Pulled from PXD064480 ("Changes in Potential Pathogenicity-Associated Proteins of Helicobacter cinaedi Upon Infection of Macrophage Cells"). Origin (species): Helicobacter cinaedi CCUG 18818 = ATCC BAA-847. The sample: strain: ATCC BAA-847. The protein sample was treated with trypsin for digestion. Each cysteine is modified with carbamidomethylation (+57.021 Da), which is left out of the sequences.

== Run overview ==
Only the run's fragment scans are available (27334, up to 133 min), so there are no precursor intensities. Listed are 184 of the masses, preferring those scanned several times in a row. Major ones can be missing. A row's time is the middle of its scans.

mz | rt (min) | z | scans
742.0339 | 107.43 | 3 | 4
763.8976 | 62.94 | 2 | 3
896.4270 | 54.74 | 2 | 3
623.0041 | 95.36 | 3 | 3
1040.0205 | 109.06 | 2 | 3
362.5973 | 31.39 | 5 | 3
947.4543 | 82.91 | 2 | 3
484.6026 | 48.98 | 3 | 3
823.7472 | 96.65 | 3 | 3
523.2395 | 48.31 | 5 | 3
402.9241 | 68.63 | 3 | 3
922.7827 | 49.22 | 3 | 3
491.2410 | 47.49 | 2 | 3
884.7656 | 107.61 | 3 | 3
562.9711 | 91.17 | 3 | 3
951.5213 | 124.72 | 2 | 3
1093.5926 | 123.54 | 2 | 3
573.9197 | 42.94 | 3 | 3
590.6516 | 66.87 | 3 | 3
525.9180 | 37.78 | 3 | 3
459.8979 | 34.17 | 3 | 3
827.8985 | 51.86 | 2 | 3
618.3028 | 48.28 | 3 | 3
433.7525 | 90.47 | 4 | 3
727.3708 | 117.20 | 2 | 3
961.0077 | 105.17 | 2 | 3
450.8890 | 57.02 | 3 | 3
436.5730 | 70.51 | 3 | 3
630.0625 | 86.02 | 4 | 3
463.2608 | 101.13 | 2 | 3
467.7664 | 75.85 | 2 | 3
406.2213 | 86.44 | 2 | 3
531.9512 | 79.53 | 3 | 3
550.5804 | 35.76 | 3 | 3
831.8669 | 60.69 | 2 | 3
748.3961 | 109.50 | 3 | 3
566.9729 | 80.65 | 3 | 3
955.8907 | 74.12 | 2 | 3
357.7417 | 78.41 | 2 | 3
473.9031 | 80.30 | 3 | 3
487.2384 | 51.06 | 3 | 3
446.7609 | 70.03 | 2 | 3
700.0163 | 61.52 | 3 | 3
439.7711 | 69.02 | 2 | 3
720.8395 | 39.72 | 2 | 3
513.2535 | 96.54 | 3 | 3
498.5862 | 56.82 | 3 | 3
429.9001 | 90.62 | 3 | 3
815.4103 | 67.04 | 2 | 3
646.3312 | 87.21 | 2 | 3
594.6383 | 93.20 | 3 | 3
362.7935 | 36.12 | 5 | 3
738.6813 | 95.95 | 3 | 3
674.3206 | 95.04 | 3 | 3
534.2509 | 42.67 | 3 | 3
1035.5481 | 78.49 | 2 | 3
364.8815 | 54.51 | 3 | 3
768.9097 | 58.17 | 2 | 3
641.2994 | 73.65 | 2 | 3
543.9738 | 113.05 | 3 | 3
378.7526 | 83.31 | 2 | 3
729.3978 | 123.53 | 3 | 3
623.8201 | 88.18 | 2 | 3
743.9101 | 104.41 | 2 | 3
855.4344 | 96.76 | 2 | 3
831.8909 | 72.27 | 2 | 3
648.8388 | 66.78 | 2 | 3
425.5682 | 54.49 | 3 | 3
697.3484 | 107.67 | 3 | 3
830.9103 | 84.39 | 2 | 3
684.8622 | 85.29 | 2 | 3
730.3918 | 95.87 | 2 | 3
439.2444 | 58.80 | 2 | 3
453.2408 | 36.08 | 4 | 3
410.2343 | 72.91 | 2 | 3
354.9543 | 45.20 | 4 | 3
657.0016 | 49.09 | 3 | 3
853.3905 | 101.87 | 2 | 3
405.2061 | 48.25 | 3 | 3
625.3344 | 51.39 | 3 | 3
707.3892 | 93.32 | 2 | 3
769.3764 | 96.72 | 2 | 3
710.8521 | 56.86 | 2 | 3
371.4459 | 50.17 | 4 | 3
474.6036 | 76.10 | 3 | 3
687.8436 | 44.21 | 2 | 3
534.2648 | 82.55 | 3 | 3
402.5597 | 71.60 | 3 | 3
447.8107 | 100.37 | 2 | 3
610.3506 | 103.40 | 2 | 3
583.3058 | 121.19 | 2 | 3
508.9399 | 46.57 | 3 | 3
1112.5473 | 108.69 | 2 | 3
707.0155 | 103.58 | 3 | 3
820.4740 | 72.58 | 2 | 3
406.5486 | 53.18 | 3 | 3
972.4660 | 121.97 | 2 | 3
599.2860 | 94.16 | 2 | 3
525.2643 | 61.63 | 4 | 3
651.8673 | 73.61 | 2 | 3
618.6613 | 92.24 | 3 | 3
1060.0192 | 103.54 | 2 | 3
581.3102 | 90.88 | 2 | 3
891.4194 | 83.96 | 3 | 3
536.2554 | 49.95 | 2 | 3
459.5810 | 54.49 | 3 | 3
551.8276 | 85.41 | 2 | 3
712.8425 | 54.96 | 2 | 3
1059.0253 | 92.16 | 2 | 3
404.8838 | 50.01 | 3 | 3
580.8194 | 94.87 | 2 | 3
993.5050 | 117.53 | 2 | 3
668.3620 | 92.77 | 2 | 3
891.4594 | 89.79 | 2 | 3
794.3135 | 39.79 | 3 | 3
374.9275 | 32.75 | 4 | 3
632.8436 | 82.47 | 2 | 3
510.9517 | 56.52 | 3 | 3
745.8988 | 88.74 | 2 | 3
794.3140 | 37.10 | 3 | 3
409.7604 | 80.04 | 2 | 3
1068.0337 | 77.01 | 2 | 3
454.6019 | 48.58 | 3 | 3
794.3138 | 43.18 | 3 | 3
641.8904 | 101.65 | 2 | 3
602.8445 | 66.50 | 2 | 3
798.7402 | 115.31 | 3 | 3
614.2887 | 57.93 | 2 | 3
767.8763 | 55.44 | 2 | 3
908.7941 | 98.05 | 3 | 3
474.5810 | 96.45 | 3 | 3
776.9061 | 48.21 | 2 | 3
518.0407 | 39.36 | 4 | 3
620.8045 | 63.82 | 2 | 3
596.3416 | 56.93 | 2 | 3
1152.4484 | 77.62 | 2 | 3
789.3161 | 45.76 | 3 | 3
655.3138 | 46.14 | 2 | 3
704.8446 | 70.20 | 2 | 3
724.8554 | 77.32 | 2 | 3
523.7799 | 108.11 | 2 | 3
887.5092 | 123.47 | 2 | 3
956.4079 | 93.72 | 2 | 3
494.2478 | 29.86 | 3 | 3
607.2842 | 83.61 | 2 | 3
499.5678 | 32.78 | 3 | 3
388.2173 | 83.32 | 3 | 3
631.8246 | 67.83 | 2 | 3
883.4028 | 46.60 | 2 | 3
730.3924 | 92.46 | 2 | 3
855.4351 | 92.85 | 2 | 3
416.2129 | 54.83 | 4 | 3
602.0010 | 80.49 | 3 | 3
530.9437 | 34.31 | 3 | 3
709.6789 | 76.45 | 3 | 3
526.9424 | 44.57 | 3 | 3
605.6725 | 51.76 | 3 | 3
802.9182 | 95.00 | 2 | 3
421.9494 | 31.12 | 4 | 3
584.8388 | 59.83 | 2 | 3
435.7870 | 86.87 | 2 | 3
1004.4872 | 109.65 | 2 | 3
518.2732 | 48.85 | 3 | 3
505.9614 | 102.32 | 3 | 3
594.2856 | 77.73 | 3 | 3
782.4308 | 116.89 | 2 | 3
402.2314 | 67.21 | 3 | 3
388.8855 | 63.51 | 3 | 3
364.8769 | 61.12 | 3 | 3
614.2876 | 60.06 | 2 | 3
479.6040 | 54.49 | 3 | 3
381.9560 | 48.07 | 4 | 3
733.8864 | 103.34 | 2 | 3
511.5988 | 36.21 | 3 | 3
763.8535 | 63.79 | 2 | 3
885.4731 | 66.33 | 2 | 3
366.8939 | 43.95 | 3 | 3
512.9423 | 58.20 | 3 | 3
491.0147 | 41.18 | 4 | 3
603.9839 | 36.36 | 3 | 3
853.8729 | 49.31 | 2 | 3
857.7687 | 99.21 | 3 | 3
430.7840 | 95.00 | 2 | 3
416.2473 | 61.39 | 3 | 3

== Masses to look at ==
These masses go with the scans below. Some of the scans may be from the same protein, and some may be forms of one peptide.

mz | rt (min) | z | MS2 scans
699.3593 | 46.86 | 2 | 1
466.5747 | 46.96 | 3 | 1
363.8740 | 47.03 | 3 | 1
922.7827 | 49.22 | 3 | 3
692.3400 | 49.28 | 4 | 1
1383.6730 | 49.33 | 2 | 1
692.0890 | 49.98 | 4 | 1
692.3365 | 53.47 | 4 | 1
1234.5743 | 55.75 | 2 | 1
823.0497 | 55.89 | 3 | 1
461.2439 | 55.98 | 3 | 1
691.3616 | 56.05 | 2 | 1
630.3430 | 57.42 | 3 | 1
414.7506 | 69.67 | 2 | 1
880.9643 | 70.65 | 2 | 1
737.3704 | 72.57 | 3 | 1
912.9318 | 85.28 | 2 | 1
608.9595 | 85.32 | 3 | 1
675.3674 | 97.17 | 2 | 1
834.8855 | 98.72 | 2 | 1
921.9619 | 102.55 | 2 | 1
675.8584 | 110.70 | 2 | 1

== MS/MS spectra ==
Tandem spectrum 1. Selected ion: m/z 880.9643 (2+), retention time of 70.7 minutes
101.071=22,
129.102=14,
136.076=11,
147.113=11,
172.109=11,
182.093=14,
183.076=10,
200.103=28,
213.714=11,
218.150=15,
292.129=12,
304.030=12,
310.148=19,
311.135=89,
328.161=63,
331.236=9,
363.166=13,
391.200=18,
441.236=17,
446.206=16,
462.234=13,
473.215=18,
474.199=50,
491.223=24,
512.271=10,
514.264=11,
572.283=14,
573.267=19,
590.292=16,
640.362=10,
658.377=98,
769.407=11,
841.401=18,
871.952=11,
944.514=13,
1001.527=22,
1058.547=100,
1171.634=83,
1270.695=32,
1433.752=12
Labelled peaks: 147.113: y1 +K, 218.150: y2 +A, 331.236: y3 +I, 658.377: y6 +PTE, 944.514: y9 +SAQ, 1001.527: y10 +G, 1058.547: y11 +G, 1171.634: y12 +I, 1270.695: y13 +V, 1433.752: y14 +Y, 200.103: b2 +QA, 328.161: b3 +Q, 491.223: b4 +Y, 590.292: b5 +V, 129.102: y1-H2O, 640.362: y6-H2O, 769.407: y7-NH3, 182.093: b2-H2O, 183.076: b2-NH3, 310.148: b3-H2O, 311.135: b3-NH3, 473.215: b4-H2O, 474.199: b4-NH3, 572.283: b5-H2O, 573.267: b5-NH3, 101.071: a1, 172.109: a2, 871.952: precursor-H2O++, 292.129: int. QY, 363.166: int. AQY, 391.200: int. QYV, 441.236: int. PTEI, 462.234: int. AQYV, 512.271: int. PTEIA, 136.076: immonium Y
Candidates:
#1 QAQYVIGGSAQPTEIAK	0.99

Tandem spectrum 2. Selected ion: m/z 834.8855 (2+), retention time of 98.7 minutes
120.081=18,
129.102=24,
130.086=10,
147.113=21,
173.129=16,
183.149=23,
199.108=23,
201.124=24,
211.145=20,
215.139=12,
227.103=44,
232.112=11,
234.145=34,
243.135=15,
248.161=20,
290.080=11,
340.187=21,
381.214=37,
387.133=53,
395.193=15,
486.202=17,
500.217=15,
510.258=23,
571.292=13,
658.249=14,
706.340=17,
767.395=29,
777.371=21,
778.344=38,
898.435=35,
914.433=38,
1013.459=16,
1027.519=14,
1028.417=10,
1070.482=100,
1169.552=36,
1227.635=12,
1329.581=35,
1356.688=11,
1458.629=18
Labelled peaks: 147.113: y1 +K, 234.145: y2 +S, 381.214: y3 +F, 510.258: y4 +E, 767.395: y7 +GSL, 898.435: y8 +M, 1013.459: y9 +D, 1070.482: y10 +G, 1169.552: y11 +V, 1329.581: y12 +C, 1458.629: y13 +E, 778.344: y14++ +P, 211.145: b2 +LP, 340.187: b3 +E, 500.217: b4 +C, 129.102: y1-H2O, 130.086: y1-NH3, 1028.417: b10-H2O, 183.149: a2, 173.129: int. SL-CO, 199.108: int. PE-CO, 201.124: int. SL, 215.139: int. LE-CO, 227.103: int. PE, 243.135: int. LE, 290.080: int. EC, 387.133: int. PEC, 486.202: int. PECV, 658.249: int. PECVGD, 120.081: immonium F
Candidates:
#1 LPECVGDMGSLEFSK	0.99

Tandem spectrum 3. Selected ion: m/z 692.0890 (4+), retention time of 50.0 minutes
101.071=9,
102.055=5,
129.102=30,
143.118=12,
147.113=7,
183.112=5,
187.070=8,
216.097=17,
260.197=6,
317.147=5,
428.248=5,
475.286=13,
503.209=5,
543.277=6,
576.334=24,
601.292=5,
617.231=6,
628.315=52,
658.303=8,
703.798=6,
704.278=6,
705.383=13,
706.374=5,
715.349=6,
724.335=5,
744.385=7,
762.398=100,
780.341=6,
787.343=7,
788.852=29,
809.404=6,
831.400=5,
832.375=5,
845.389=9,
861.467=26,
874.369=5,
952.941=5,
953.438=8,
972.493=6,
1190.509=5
Labelled peaks: 147.113: y1 +K, 260.197: y2 +I, 475.286: y4 +SQ, 576.334: y5 +T, 705.383: y6 +E, 762.398: y7 +G, 861.467: y8 +V, 428.248: b4, 543.277: b5 +D, 658.303: b6 +D, 787.343: b7 +E, 874.369: b8 +S, 1190.509: b11 +TTN, 724.335: b13++ +KE, 788.852: b14++ +E, 845.389: b15++ +I, 952.941: b17++ +SQ, 129.102: y1-H2O, 744.385: y7-H2O, 972.493: y9-NH3, 780.341: b14-NH3++, 143.118: a2, 187.070: int. GE, 216.097: int. TN, 317.147: int. TTN, 101.071: immonium Q, 102.055: immonium E, 953.438: b17++ 13C
Candidates:
#1 AVKEDDESTTNKEEISQVGETSQIK	0.99

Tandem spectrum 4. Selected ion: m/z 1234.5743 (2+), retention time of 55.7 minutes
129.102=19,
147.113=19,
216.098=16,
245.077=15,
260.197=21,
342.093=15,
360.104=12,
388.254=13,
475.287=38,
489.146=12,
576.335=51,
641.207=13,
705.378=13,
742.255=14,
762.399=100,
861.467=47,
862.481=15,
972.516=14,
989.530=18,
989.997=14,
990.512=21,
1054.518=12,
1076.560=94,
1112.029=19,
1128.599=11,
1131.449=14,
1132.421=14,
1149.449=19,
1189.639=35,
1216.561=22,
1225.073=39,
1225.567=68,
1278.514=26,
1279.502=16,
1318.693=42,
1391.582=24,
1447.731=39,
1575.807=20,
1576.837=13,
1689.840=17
Labelled peaks: 147.113: y1 +K, 260.197: y2 +I, 388.254: y3 +Q, 475.287: y4 +S, 576.335: y5 +T, 705.378: y6 +E, 762.399: y7 +G, 861.467: y8 +V, 989.530: y9 +Q, 1076.560: y10 +S, 1189.639: y11 +I, 1318.693: y12 +E, 1447.731: y13 +E, 1575.807: y14 +K, 1689.840: y15 +N, 989.997: y18++ +STT, 1054.518: y19++ +E, 1112.029: y20++ +D, 245.077: b2 +ED, 360.104: b3 +D, 489.146: b4 +E, 1149.449: b10, 1278.514: b11 +E, 1391.582: b12 +I, 129.102: y1-H2O, 342.093: b3-H2O, 1131.449: b10-H2O, 1132.421: b10-NH3, 1225.073: precursor-H2O++, 1225.567: precursor-NH3++, 216.098: int. TN
Candidates:
#1 EDDESTTNKEEISQVGETSQIK with an M+1 precursor	0.99

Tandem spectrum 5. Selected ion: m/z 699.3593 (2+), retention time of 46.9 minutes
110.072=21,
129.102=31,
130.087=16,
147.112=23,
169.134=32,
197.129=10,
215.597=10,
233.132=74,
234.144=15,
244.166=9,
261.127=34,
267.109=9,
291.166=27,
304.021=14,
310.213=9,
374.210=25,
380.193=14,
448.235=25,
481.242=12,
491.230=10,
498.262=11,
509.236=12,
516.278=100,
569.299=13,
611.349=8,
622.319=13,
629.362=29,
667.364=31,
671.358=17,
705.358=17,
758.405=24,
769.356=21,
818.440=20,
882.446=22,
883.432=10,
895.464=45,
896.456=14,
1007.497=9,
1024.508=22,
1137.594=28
Labelled peaks: 147.112: y1 +K, 234.144: y2 +S, 291.166: y3 +G, 516.278: y5 +PQ, 629.362: y6 +L, 758.405: y7 +E, 895.464: y8 +H, 448.235: y8++, 1024.508: y9 +E, 1137.594: y10 +L, 569.299: y10++, 261.127: b2 +M[Oxidation]I, 374.210: b3 +L, 769.356: b6 +EHE, 882.446: b7 +L, 129.102: y1-H2O, 130.087: y1-NH3, 498.262: y5-H2O, 611.349: y6-H2O, 197.129: b2-CH4SO, 310.213: b3-CH4SO, 705.358: b6-CH4SO, 818.440: b7-CH4SO, 481.242: b8-H2O++, 233.132: a2, 667.364: precursor-CH4SO++, 267.109: int. EH, 380.193: int. LEH, 509.236: int. LEHE, 110.072: immonium H
Candidates:
#1 M[Oxidation]ILEHELPQGSK	0.99

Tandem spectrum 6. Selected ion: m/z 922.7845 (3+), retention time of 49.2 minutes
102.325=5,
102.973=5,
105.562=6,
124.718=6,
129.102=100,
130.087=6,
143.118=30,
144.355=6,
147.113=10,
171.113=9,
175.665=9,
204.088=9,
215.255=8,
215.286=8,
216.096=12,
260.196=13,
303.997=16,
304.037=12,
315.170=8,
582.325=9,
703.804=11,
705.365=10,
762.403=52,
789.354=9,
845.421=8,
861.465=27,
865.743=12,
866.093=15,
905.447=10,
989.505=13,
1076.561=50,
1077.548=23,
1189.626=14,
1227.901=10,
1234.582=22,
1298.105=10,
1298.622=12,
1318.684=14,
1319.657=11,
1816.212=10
Labelled peaks: 147.113: y1 +K, 260.196: y2 +I, 705.365: y6, 762.403: y7 +G, 861.465: y8 +V, 1076.561: y10 +SQ, 1189.626: y11 +I, 1318.684: y12 +E, 845.421: y15++ +NKE, 1298.105: y23++, 865.743: y23+++, 171.113: b2 +AV, 129.102: y1-H2O, 130.087: y1-NH3, 143.118: a2, 216.096: int. TN
Candidates:
#1 AVKEDDESTTNKEEISQVGETSQIK with an M+1 precursor	0.90

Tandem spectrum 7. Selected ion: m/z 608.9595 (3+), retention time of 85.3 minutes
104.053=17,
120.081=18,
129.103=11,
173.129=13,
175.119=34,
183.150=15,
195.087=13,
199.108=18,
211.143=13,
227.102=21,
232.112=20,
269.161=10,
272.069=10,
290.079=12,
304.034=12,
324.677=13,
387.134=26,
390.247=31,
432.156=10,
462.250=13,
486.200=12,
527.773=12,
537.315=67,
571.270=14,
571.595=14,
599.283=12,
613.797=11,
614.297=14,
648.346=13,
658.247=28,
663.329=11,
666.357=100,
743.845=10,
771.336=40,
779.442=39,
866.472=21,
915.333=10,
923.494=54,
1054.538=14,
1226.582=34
Relative to scan 2, the neutral mass is about 156.10 Da heavier. Shared peaks include that scan's b2. Moved by the same mass: scan 2's y2 to 390.247 (y3 here), y3 to 537.315 (y4 here), y4 to 666.357 (y5 here), y7 to 923.494 (y8 here), y8 to 1054.538 (y9 here).
Labelled peaks: 175.119: y1 +R, 390.247: y3 +SK, 537.315: y4 +F, 269.161: y4++, 666.357: y5 +E, 779.442: y6 +L, 866.472: y7 +S, 923.494: y8 +G, 462.250: y8++, 1054.538: y9 +M, 527.773: y9++, 1226.582: y11 +GD, 613.797: y11++, 663.329: y12++ +V, 211.143: b2 +LP, 599.283: b5 +ECV, 771.336: b7 +GD, 648.346: y5-H2O, 324.677: y5-H2O++, 183.150: a2, 199.108: int. PE-CO, 227.102: int. PE, 272.069: int. EC-H2O, 290.079: int. EC, 387.134: int. PEC, 432.156: int. CVGD, 486.200: int. PECV, 658.247: int. PECVGD, 104.053: immonium M, 120.081: immonium F, 614.297: y11++ 13C
Candidates:
#1 LPECVGDMGSLEFSKR	0.99

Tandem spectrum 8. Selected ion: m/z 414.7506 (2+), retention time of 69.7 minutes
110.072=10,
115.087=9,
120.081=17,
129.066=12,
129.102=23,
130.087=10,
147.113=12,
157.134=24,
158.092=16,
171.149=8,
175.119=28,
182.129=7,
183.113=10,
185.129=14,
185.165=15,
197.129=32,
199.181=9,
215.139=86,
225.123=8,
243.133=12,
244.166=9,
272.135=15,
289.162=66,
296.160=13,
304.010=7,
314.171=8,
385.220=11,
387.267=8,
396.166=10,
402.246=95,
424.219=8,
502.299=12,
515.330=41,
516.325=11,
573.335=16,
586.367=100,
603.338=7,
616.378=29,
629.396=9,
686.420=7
Labelled peaks: 175.119: y1 +R, 289.162: y3 +GG, 402.246: y4 +L, 515.330: y5 +L, 586.367: y6 +A, 243.133: b2 +EI, 314.171: b3 +A, 158.092: y1-NH3, 272.135: y3-NH3, 385.220: y4-NH3, 225.123: b2-H2O, 296.160: b3-H2O, 215.139: a2, 157.134: int. IA-CO, 185.129: int. IA
Candidates:
#1 EIALLGGR	0.99

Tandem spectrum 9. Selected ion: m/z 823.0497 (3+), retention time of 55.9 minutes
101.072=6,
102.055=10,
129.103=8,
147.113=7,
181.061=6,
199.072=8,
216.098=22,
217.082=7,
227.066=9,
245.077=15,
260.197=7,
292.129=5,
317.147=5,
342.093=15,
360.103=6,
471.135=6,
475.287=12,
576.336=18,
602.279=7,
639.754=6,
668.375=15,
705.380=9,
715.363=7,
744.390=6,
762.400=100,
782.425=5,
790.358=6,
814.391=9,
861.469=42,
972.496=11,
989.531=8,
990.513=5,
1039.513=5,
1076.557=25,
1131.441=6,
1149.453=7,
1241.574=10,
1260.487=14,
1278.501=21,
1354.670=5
Compared with scan 3, the neutral mass is about 298.20 Da lighter. Shared peaks include scan 3's y1, y2, y4, y5, y6, y7 and y8. Moved by the same mass, divided by the ion's charge: scan 3's b5 to 245.077 (b2 here), b6 to 360.103 (b3 here), b14++ to 639.754 (b11++ here).
Labelled peaks: 147.113: y1 +K, 260.197: y2 +I, 475.287: y4 +SQ, 576.336: y5 +T, 705.380: y6 +E, 762.400: y7 +G, 861.469: y8 +V, 989.531: y9 +Q, 1076.557: y10 +S, 245.077: b2 +ED, 360.103: b3 +D, 1149.453: b10, 1278.501: b11 +E, 639.754: b11++, 129.103: y1-H2O, 744.390: y7-H2O, 972.496: y9-NH3, 715.363: y13-H2O++, 227.066: b2-H2O, 342.093: b3-H2O, 471.135: b4-H2O, 1131.441: b10-H2O, 1260.487: b11-H2O, 102.055: a1, 217.082: a2, 216.098: int. TN, 317.147: int. TTN, 101.072: immonium Q
Candidates:
#1 EDDESTTNKEEISQVGETSQIK	0.99

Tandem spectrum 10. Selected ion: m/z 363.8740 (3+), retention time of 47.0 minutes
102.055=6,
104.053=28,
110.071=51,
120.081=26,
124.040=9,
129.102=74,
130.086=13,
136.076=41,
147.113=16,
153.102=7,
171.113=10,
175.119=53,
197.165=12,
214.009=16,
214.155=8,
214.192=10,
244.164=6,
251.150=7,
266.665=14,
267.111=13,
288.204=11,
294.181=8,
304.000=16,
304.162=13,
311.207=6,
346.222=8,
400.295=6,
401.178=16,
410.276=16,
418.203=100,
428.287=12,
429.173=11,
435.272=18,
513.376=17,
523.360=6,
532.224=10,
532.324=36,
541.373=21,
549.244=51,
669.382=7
Labelled peaks: 175.119: y1 +R, 304.162: y2 +E, 418.203: y3 +N, 549.244: y4 +M, 428.287: b4, 541.373: b5 +L, 401.178: y3-NH3, 532.224: y4-NH3, 410.276: b4-H2O, 523.360: b5-H2O, 214.192: a2, 400.295: a4, 513.376: a5, 102.055: immonium E, 104.053: immonium M
Candidates:
#1 KIVSLMNER	0.99

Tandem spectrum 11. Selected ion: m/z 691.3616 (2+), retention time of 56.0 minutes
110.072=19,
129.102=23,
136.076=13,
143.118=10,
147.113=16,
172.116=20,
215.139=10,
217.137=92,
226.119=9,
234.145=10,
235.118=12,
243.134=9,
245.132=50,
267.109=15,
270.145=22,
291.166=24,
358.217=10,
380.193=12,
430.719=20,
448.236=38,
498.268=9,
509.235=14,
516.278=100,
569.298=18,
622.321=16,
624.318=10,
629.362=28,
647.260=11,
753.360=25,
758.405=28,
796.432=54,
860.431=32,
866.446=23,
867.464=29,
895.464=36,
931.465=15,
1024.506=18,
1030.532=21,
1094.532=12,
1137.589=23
Against scan 5, this peptide measures about 16.00 Da lighter. The peaks in common include that scan's y5, y6, y7, y8, y8++, y9, y10 and y10++. Moved by the same mass: that scan's b2 to 245.132, b3 to 358.217, b6 to 753.360, b7 to 866.446.
Labelled peaks: 147.113: y1 +K, 234.145: y2 +S, 291.166: y3 +G, 516.278: y5 +PQ, 629.362: y6 +L, 758.405: y7 +E, 895.464: y8 +H, 448.236: y8++, 1024.506: y9 +E, 1137.589: y10 +L, 569.298: y10++, 245.132: b2 +MI, 358.217: b3 +L, 624.318: b5 +EH, 753.360: b6 +E, 866.446: b7 +L, 129.102: y1-H2O, 498.268: y5-H2O, 217.137: a2, 215.139: int. LE-CO, 226.119: int. PQ, 243.134: int. LE, 267.109: int. EH, 380.193: int. LEH, 509.235: int. LEHE, 110.072: immonium H
Candidates:
#1 MILEHELPQGSK	0.99

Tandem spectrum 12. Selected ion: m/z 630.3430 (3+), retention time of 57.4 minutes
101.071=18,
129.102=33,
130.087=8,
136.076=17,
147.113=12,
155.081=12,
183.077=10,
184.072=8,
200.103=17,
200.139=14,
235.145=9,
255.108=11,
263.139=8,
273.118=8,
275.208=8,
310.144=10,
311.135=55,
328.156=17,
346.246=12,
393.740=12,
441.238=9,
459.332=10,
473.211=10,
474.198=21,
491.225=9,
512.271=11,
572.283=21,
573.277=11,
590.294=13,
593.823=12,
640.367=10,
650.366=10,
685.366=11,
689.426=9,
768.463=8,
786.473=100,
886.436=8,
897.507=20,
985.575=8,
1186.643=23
Compared with scan 1, the neutral mass is about 128.09 Da heavier. Recurring here: scan 1's b2, b4, b5 and y1. Moved by the same mass: that scan's y2 to 346.246 (y3 here), y3 to 459.332 (y4 here), y6 to 786.473 (y7 here), y11 to 1186.643 (y12 here).
Labelled peaks: 147.113: y1 +K, 275.208: y2 +K, 346.246: y3 +A, 459.332: y4 +I, 689.426: y6 +TE, 786.473: y7 +P, 393.740: y7++, 985.575: y9 +AQ, 1186.643: y12 +GGS, 593.823: y12++, 650.366: y13++ +I, 200.103: b2 +QA, 491.225: b4 +QY, 590.294: b5 +V, 129.102: y1-H2O, 130.087: y1-NH3, 768.463: y7-H2O, 897.507: y8-NH3, 183.077: b2-NH3, 311.135: b3-NH3, 473.211: b4-H2O, 474.198: b4-NH3, 572.283: b5-H2O, 685.366: b6-H2O, 886.436: b9-H2O, 101.071: a1, 200.139: int. AK, 235.145: int. YV-CO, 263.139: int. YV, 273.118: int. GGSA, 441.238: int. PTEI, 512.271: int. PTEIA, 640.367: int. PTEIAK, 136.076: immonium Y
Candidates:
#1 QAQYVIGGSAQPTEIAKK	0.99

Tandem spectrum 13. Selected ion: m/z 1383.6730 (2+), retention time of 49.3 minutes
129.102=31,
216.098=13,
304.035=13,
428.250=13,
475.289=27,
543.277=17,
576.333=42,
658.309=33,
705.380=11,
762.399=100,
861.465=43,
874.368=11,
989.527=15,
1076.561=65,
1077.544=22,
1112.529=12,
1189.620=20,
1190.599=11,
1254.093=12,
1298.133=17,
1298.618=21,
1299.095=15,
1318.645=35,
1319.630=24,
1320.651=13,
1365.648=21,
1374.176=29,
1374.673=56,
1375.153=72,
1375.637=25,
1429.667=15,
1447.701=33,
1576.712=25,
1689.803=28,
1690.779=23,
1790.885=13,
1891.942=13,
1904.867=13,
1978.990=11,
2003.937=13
Labelled peaks: 475.289: y4, 576.333: y5 +T, 705.380: y6 +E, 762.399: y7 +G, 861.465: y8 +V, 989.527: y9 +Q, 1076.561: y10 +S, 1189.620: y11 +I, 1447.701: y13 +EE, 1790.885: y16 +TNK, 1891.942: y17 +T, 1978.990: y18 +S, 1298.133: y23++, 428.250: b4, 543.277: b5 +D, 658.309: b6 +D, 874.368: b8 +ES, 1576.712: b14, 1689.803: b15 +I, 1904.867: b17 +SQ, 2003.937: b18 +V, 129.102: y1-H2O, 1429.667: b13-H2O, 1374.176: precursor-H2O++, 1374.673: precursor-NH3++, 216.098: int. TN
Candidates:
#1 AVKEDDESTTNKEEISQVGETSQIK with an M+1 precursor	0.99

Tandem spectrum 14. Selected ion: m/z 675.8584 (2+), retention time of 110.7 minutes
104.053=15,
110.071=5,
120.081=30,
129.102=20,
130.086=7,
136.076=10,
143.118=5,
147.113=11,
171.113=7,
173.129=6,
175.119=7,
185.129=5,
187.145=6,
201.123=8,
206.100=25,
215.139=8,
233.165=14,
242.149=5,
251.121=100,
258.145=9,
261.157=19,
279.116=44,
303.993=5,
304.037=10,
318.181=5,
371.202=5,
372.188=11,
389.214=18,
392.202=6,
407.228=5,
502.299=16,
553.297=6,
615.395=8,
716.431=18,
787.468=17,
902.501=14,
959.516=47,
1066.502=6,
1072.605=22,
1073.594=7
Labelled peaks: 147.113: y1 +K, 261.157: y3 +GG, 389.214: y4 +Q, 502.299: y5 +L, 716.431: y7 +TL, 787.468: y8 +A, 902.501: y9 +N[Deamidated], 959.516: y10 +G, 1072.605: y11 +L, 279.116: b2 +MF, 392.202: b3 +L, 129.102: y1-H2O, 130.086: y1-NH3, 371.202: y4-H2O, 372.188: y4-NH3, 251.121: a2, 143.118: int. LG-CO, 171.113: int. LG, 187.145: int. TL-CO, 215.139: int. TL, 242.149: int. LQ, 318.181: int. FLG, 104.053: immonium M, 120.081: immonium F
Candidates:
#1 MFLGN[Deamidated]ATLLQGGK	0.99

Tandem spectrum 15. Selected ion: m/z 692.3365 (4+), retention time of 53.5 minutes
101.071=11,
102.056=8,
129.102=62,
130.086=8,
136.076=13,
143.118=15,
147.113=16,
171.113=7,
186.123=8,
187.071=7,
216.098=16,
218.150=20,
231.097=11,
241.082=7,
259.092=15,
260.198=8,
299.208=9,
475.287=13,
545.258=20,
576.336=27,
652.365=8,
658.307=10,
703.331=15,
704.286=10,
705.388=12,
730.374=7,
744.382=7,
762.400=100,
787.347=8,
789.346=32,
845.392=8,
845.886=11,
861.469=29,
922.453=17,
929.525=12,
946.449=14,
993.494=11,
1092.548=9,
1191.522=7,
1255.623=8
Against scan 3, this peptide measures about 0.99 Da heavier. The peaks in common include that scan's b6, b7, y1, y2, y4, y5, y7 and y8. Moved by the same mass, divided by the ion's charge: scan 3's b14++ to 789.346, b15++ to 845.886.
Labelled peaks: 147.113: y1 +K, 260.198: y2 +I, 475.287: y4 +SQ, 576.336: y5 +T, 762.400: y7 +GE, 861.469: y8 +V, 171.113: b2 +AV, 299.208: b3 +K, 658.307: b6 +EDD, 787.347: b7 +E, 789.346: b14++, 845.886: b15++ +I, 129.102: y1-H2O, 130.086: y1-NH3, 744.382: y7-H2O, 143.118: a2, 187.071: int. GE, 216.098: int. SQ, 231.097: int. ET, 241.082: int. EE-H2O, 259.092: int. EE, 101.071: immonium Q, 102.056: immonium E
Candidates:
#1 AVKEDDESTTN[Deamidated]KEEISQVGETSQIK	0.90

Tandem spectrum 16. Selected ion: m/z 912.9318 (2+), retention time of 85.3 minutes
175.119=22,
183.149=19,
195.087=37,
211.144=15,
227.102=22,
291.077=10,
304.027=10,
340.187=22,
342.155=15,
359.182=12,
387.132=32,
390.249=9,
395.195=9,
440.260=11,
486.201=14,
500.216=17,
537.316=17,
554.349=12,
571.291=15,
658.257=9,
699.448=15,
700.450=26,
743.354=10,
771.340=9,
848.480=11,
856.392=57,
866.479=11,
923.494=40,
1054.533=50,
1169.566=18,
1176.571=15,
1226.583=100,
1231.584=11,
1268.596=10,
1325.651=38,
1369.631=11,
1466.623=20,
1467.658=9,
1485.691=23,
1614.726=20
The same neutral mass as scan 7, at another charge and at about the same time. Recurring here: that scan's b7, y1, y3, y4, y7, y8, y9 and y11.
Labelled peaks: 175.119: y1 +R, 390.249: y3 +SK, 537.316: y4 +F, 866.479: y7 +SLE, 923.494: y8 +G, 1054.533: y9 +M, 1169.566: y10 +D, 1226.583: y11 +G, 1325.651: y12 +V, 1485.691: y13 +C, 743.354: y13++, 1614.726: y14 +E, 856.392: y15++ +P, 211.144: b2 +LP, 340.187: b3 +E, 500.216: b4 +C, 771.340: b7 +VGD, 1467.658: y13-H2O, 183.149: a2, 227.102: int. PE, 387.132: int. PEC, 486.201: int. PECV
Candidates:
#1 LPECVGDMGSLEFSKR	0.99

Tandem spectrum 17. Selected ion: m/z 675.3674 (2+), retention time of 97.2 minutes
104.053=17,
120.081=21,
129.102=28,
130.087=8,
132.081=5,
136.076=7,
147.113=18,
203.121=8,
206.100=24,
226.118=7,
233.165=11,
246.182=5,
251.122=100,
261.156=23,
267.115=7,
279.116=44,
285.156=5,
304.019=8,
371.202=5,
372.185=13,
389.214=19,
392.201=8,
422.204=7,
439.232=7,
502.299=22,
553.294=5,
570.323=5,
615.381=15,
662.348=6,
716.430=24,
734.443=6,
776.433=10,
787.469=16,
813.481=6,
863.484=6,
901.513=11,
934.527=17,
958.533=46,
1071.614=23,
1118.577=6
Compared with scan 14, this peptide measures about 0.98 Da lighter. Shared peaks include that scan's b2, b3, y1, y3, y4, y5, y7 and y8. Shifted by that mass: that scan's y9 to 901.513, y10 to 958.533, y11 to 1071.614.
Labelled peaks: 147.113: y1 +K, 261.156: y3 +GG, 389.214: y4 +Q, 502.299: y5 +L, 615.381: y6 +L, 716.430: y7 +T, 787.469: y8 +A, 901.513: y9 +N, 958.533: y10 +G, 1071.614: y11 +L, 279.116: b2 +MF, 392.201: b3 +L, 129.102: y1-H2O, 130.087: y1-NH3, 371.202: y4-H2O, 372.185: y4-NH3, 251.122: a2, 285.156: int. LGN, 104.053: immonium M, 120.081: immonium F
Candidates:
#1 MFLGNATLLQGGK	0.99

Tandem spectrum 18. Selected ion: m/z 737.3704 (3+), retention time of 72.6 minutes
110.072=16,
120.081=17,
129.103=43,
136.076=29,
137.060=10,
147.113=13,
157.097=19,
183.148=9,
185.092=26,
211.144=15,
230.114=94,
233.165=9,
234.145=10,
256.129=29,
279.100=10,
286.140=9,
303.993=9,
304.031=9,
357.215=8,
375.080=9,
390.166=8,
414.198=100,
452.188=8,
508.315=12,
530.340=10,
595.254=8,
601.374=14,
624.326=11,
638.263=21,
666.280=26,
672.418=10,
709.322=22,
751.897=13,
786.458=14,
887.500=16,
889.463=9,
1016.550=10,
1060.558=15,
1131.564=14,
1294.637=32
Labelled peaks: none made
Candidates: no confident match

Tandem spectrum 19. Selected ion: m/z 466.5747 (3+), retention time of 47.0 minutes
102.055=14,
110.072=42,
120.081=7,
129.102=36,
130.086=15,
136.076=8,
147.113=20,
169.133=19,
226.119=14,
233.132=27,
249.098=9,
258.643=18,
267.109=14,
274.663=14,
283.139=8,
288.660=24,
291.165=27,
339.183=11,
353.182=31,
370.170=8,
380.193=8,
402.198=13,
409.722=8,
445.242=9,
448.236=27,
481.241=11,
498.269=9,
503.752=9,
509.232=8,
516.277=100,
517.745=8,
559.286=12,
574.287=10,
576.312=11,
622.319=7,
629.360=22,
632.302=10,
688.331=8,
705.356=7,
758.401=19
The same neutral mass as scan 5, in a different charge state and at about the same time. Recurring here: scan 5's y1, y3, y5, y6, y7 and y8++.
Labelled peaks: 147.113: y1 +K, 291.165: y3 +GS, 516.277: y5 +PQ, 258.643: y5++, 629.360: y6 +L, 758.401: y7 +E, 448.236: y8++ +H, 129.102: y1-H2O, 130.086: y1-NH3, 402.198: y4-NH3, 498.269: y5-H2O, 503.752: y9-H2O++, 576.312: b5-CH4SO, 705.356: b6-CH4SO, 481.241: b8-H2O++, 233.132: a2, 445.242: precursor-CH4SO+++, 226.119: int. PQ, 249.098: int. EH-H2O, 267.109: int. EH, 283.139: int. PQG, 370.170: int. PQGS, 380.193: int. LEH, 509.232: int. LEHE, 102.055: immonium E, 110.072: immonium H
Candidates:
#1 M[Oxidation]ILEHELPQGSK	0.99

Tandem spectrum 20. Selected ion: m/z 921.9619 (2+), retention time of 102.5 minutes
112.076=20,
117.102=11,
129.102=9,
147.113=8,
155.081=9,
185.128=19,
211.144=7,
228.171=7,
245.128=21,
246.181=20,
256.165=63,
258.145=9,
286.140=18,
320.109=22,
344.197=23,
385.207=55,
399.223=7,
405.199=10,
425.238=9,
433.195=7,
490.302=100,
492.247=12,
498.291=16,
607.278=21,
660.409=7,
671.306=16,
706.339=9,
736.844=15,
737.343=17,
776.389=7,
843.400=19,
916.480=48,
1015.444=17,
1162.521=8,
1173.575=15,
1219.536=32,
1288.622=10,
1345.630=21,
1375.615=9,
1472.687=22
Labelled peaks: 843.400: y7, 1015.444: y9 +GD, 1162.521: y10 +F, 1219.536: y11 +G, 1375.615: y13 +GV, 1472.687: y14 +P, 736.844: y14++, 185.128: b2 +IA, 737.343: y14++ 13C
Candidates:
#1 IAVSPGVGFGDYGEGYVR	0.90

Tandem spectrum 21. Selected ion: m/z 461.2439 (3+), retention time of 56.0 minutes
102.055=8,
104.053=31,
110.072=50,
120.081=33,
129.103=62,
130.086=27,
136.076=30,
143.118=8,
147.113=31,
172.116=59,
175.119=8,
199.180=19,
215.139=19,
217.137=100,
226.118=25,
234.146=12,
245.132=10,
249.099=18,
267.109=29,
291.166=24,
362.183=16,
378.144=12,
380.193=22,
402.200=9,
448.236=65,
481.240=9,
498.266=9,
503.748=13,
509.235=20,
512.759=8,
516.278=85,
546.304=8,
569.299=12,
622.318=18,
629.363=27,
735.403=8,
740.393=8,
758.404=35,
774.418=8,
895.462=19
The same neutral mass as scan 11, in a different charge state and at about the same time. Shared peaks include that scan's y2, y3, y5, y6, y7, y8, y8++ and y10++.
Labelled peaks: 147.113: y1 +K, 234.146: y2 +S, 291.166: y3 +G, 516.278: y5 +PQ, 629.363: y6 +L, 758.404: y7 +E, 895.462: y8 +H, 448.236: y8++, 512.759: y9++ +E, 569.299: y10++ +L, 245.132: b2 +MI, 129.103: y1-H2O, 130.086: y1-NH3, 402.200: y4-NH3, 498.266: y5-H2O, 740.393: y7-H2O, 503.748: y9-H2O++, 217.137: a2, 226.118: int. PQ, 249.099: int. EH-H2O, 267.109: int. EH, 362.183: int. LEH-H2O, 380.193: int. LEH, 509.235: int. LEHE, 102.055: immonium E, 104.053: immonium M, 110.072: immonium H
Candidates:
#1 MILEHELPQGSK	0.99

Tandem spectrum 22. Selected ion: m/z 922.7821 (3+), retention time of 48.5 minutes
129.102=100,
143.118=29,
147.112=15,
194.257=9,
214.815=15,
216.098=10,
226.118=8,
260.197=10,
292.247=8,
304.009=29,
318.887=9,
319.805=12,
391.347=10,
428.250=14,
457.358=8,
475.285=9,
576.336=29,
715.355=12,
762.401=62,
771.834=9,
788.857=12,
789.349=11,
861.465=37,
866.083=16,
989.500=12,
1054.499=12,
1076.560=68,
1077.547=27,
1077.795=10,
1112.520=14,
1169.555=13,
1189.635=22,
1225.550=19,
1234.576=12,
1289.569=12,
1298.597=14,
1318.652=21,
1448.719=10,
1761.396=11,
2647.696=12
Labelled peaks: 147.112: y1 +K, 260.197: y2 +I, 475.285: y4 +SQ, 576.336: y5 +T, 762.401: y7 +GE, 861.465: y8 +V, 1076.560: y10 +SQ, 1189.635: y11 +I, 1169.555: y21++, 428.250: b4, 788.857: b14++, 129.102: y1-H2O, 715.355: y13-H2O++, 1225.550: y22-NH3++, 143.118: a2, 216.098: int. TN
Candidates:
#1 AVKEDDESTTNKEEISQVGETSQIK with an M+1 precursor	0.70
#2 AVKEDDESTTN[Deamidated]KEEISQVGETSQIK	0.20
Either deamidation, or the instrument picked a heavier isotope.

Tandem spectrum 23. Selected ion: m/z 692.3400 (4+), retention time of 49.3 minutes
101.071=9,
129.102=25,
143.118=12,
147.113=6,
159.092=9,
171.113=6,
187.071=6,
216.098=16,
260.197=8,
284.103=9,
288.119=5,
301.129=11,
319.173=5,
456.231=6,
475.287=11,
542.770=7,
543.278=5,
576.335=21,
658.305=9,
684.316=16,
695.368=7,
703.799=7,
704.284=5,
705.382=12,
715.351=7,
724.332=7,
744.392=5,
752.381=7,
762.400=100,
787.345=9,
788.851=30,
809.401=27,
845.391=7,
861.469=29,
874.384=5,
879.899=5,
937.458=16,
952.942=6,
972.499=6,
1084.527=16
Labelled peaks: 147.113: y1 +K, 260.197: y2 +I, 475.287: y4 +SQ, 576.335: y5 +T, 705.382: y6 +E, 762.400: y7 +G, 861.469: y8 +V, 171.113: b2 +AV, 543.278: b5 +KED, 658.305: b6 +D, 787.345: b7 +E, 874.384: b8 +S, 724.332: b13++, 788.851: b14++ +E, 845.391: b15++ +I, 952.942: b17++ +SQ, 129.102: y1-H2O, 744.392: y7-H2O, 972.499: y9-NH3, 879.899: b16-H2O++, 143.118: a2, 187.071: int. GE, 216.098: int. TN, 288.119: int. GET, 101.071: immonium Q
Candidates:
#1 AVKEDDESTTNKEEISQVGETSQIK with an M+1 precursor	0.99

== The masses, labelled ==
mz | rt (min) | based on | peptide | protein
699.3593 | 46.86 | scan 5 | M[Oxidation]ILEHELPQGSK | ATP phosphoribosyltransferase (A0AAI8MPF1)
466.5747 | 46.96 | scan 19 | M[Oxidation]ILEHELPQGSK | ATP phosphoribosyltransferase (A0AAI8MPF1)
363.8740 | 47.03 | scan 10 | KIVSLMNER | aroK
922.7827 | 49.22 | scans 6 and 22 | AVKEDDESTTNKEEISQVGETSQIK with an M+1 precursor | tatA
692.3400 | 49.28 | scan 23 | AVKEDDESTTNKEEISQVGETSQIK with an M+1 precursor | tatA
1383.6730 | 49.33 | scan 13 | AVKEDDESTTNKEEISQVGETSQIK with an M+1 precursor | tatA
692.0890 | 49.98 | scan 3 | AVKEDDESTTNKEEISQVGETSQIK | tatA
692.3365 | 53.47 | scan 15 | AVKEDDESTTN[Deamidated]KEEISQVGETSQIK | tatA
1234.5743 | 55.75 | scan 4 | EDDESTTNKEEISQVGETSQIK with an M+1 precursor | tatA
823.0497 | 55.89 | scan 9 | EDDESTTNKEEISQVGETSQIK | tatA
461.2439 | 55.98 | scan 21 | MILEHELPQGSK | ATP phosphoribosyltransferase (A0AAI8MPF1)
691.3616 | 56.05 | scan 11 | MILEHELPQGSK | ATP phosphoribosyltransferase (A0AAI8MPF1)
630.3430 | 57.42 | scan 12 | QAQYVIGGSAQPTEIAKK | aroK
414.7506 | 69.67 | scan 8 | EIALLGGR | aroK
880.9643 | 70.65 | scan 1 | QAQYVIGGSAQPTEIAK | aroK
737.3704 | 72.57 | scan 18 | no label | -
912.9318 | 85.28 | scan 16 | LPECVGDMGSLEFSKR | Aspartate aminotransferase (A0AAI8QGX5)
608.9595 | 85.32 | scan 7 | LPECVGDMGSLEFSKR | Aspartate aminotransferase (A0AAI8QGX5)
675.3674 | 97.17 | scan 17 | MFLGNATLLQGGK | ATP phosphoribosyltransferase (A0AAI8MPF1)
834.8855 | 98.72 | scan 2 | LPECVGDMGSLEFSK | Aspartate aminotransferase (A0AAI8QGX5)
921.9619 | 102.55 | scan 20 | IAVSPGVGFGDYGEGYVR | Aspartate aminotransferase (A0AAI8QGX5)
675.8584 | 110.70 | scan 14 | MFLGN[Deamidated]ATLLQGGK | ATP phosphoribosyltransferase (A0AAI8MPF1)

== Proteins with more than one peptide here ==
- Scans 1, 8, 10 and 12: 4 peptides of Shikimate kinase (aroK, A0AAI8ML07). These scans cover residues 20-27 and 139-164 of its 166 residues.
- Scans 2, 7, 16 and 20: 3 peptides of Aspartate aminotransferase (HCBAA847_0967, A0AAI8QGX5). These scans cover residues 338-353 and 360-377 of its 402 residues.
- Scans 3, 4, 6, 9, 13, 15, 22 and 23: 2 peptides of Sec-independent protein translocase protein TatA (tatA, A0AAI8MPI1). These scans cover residues 42-66 of its 81 residues.
- Scans 5, 11, 14, 17, 19 and 21: 2 peptides of ATP phosphoribosyltransferase (HCBAA847_2137, A0AAI8MPF1). These scans cover residues 1-12 and 244-256 of its 285 residues.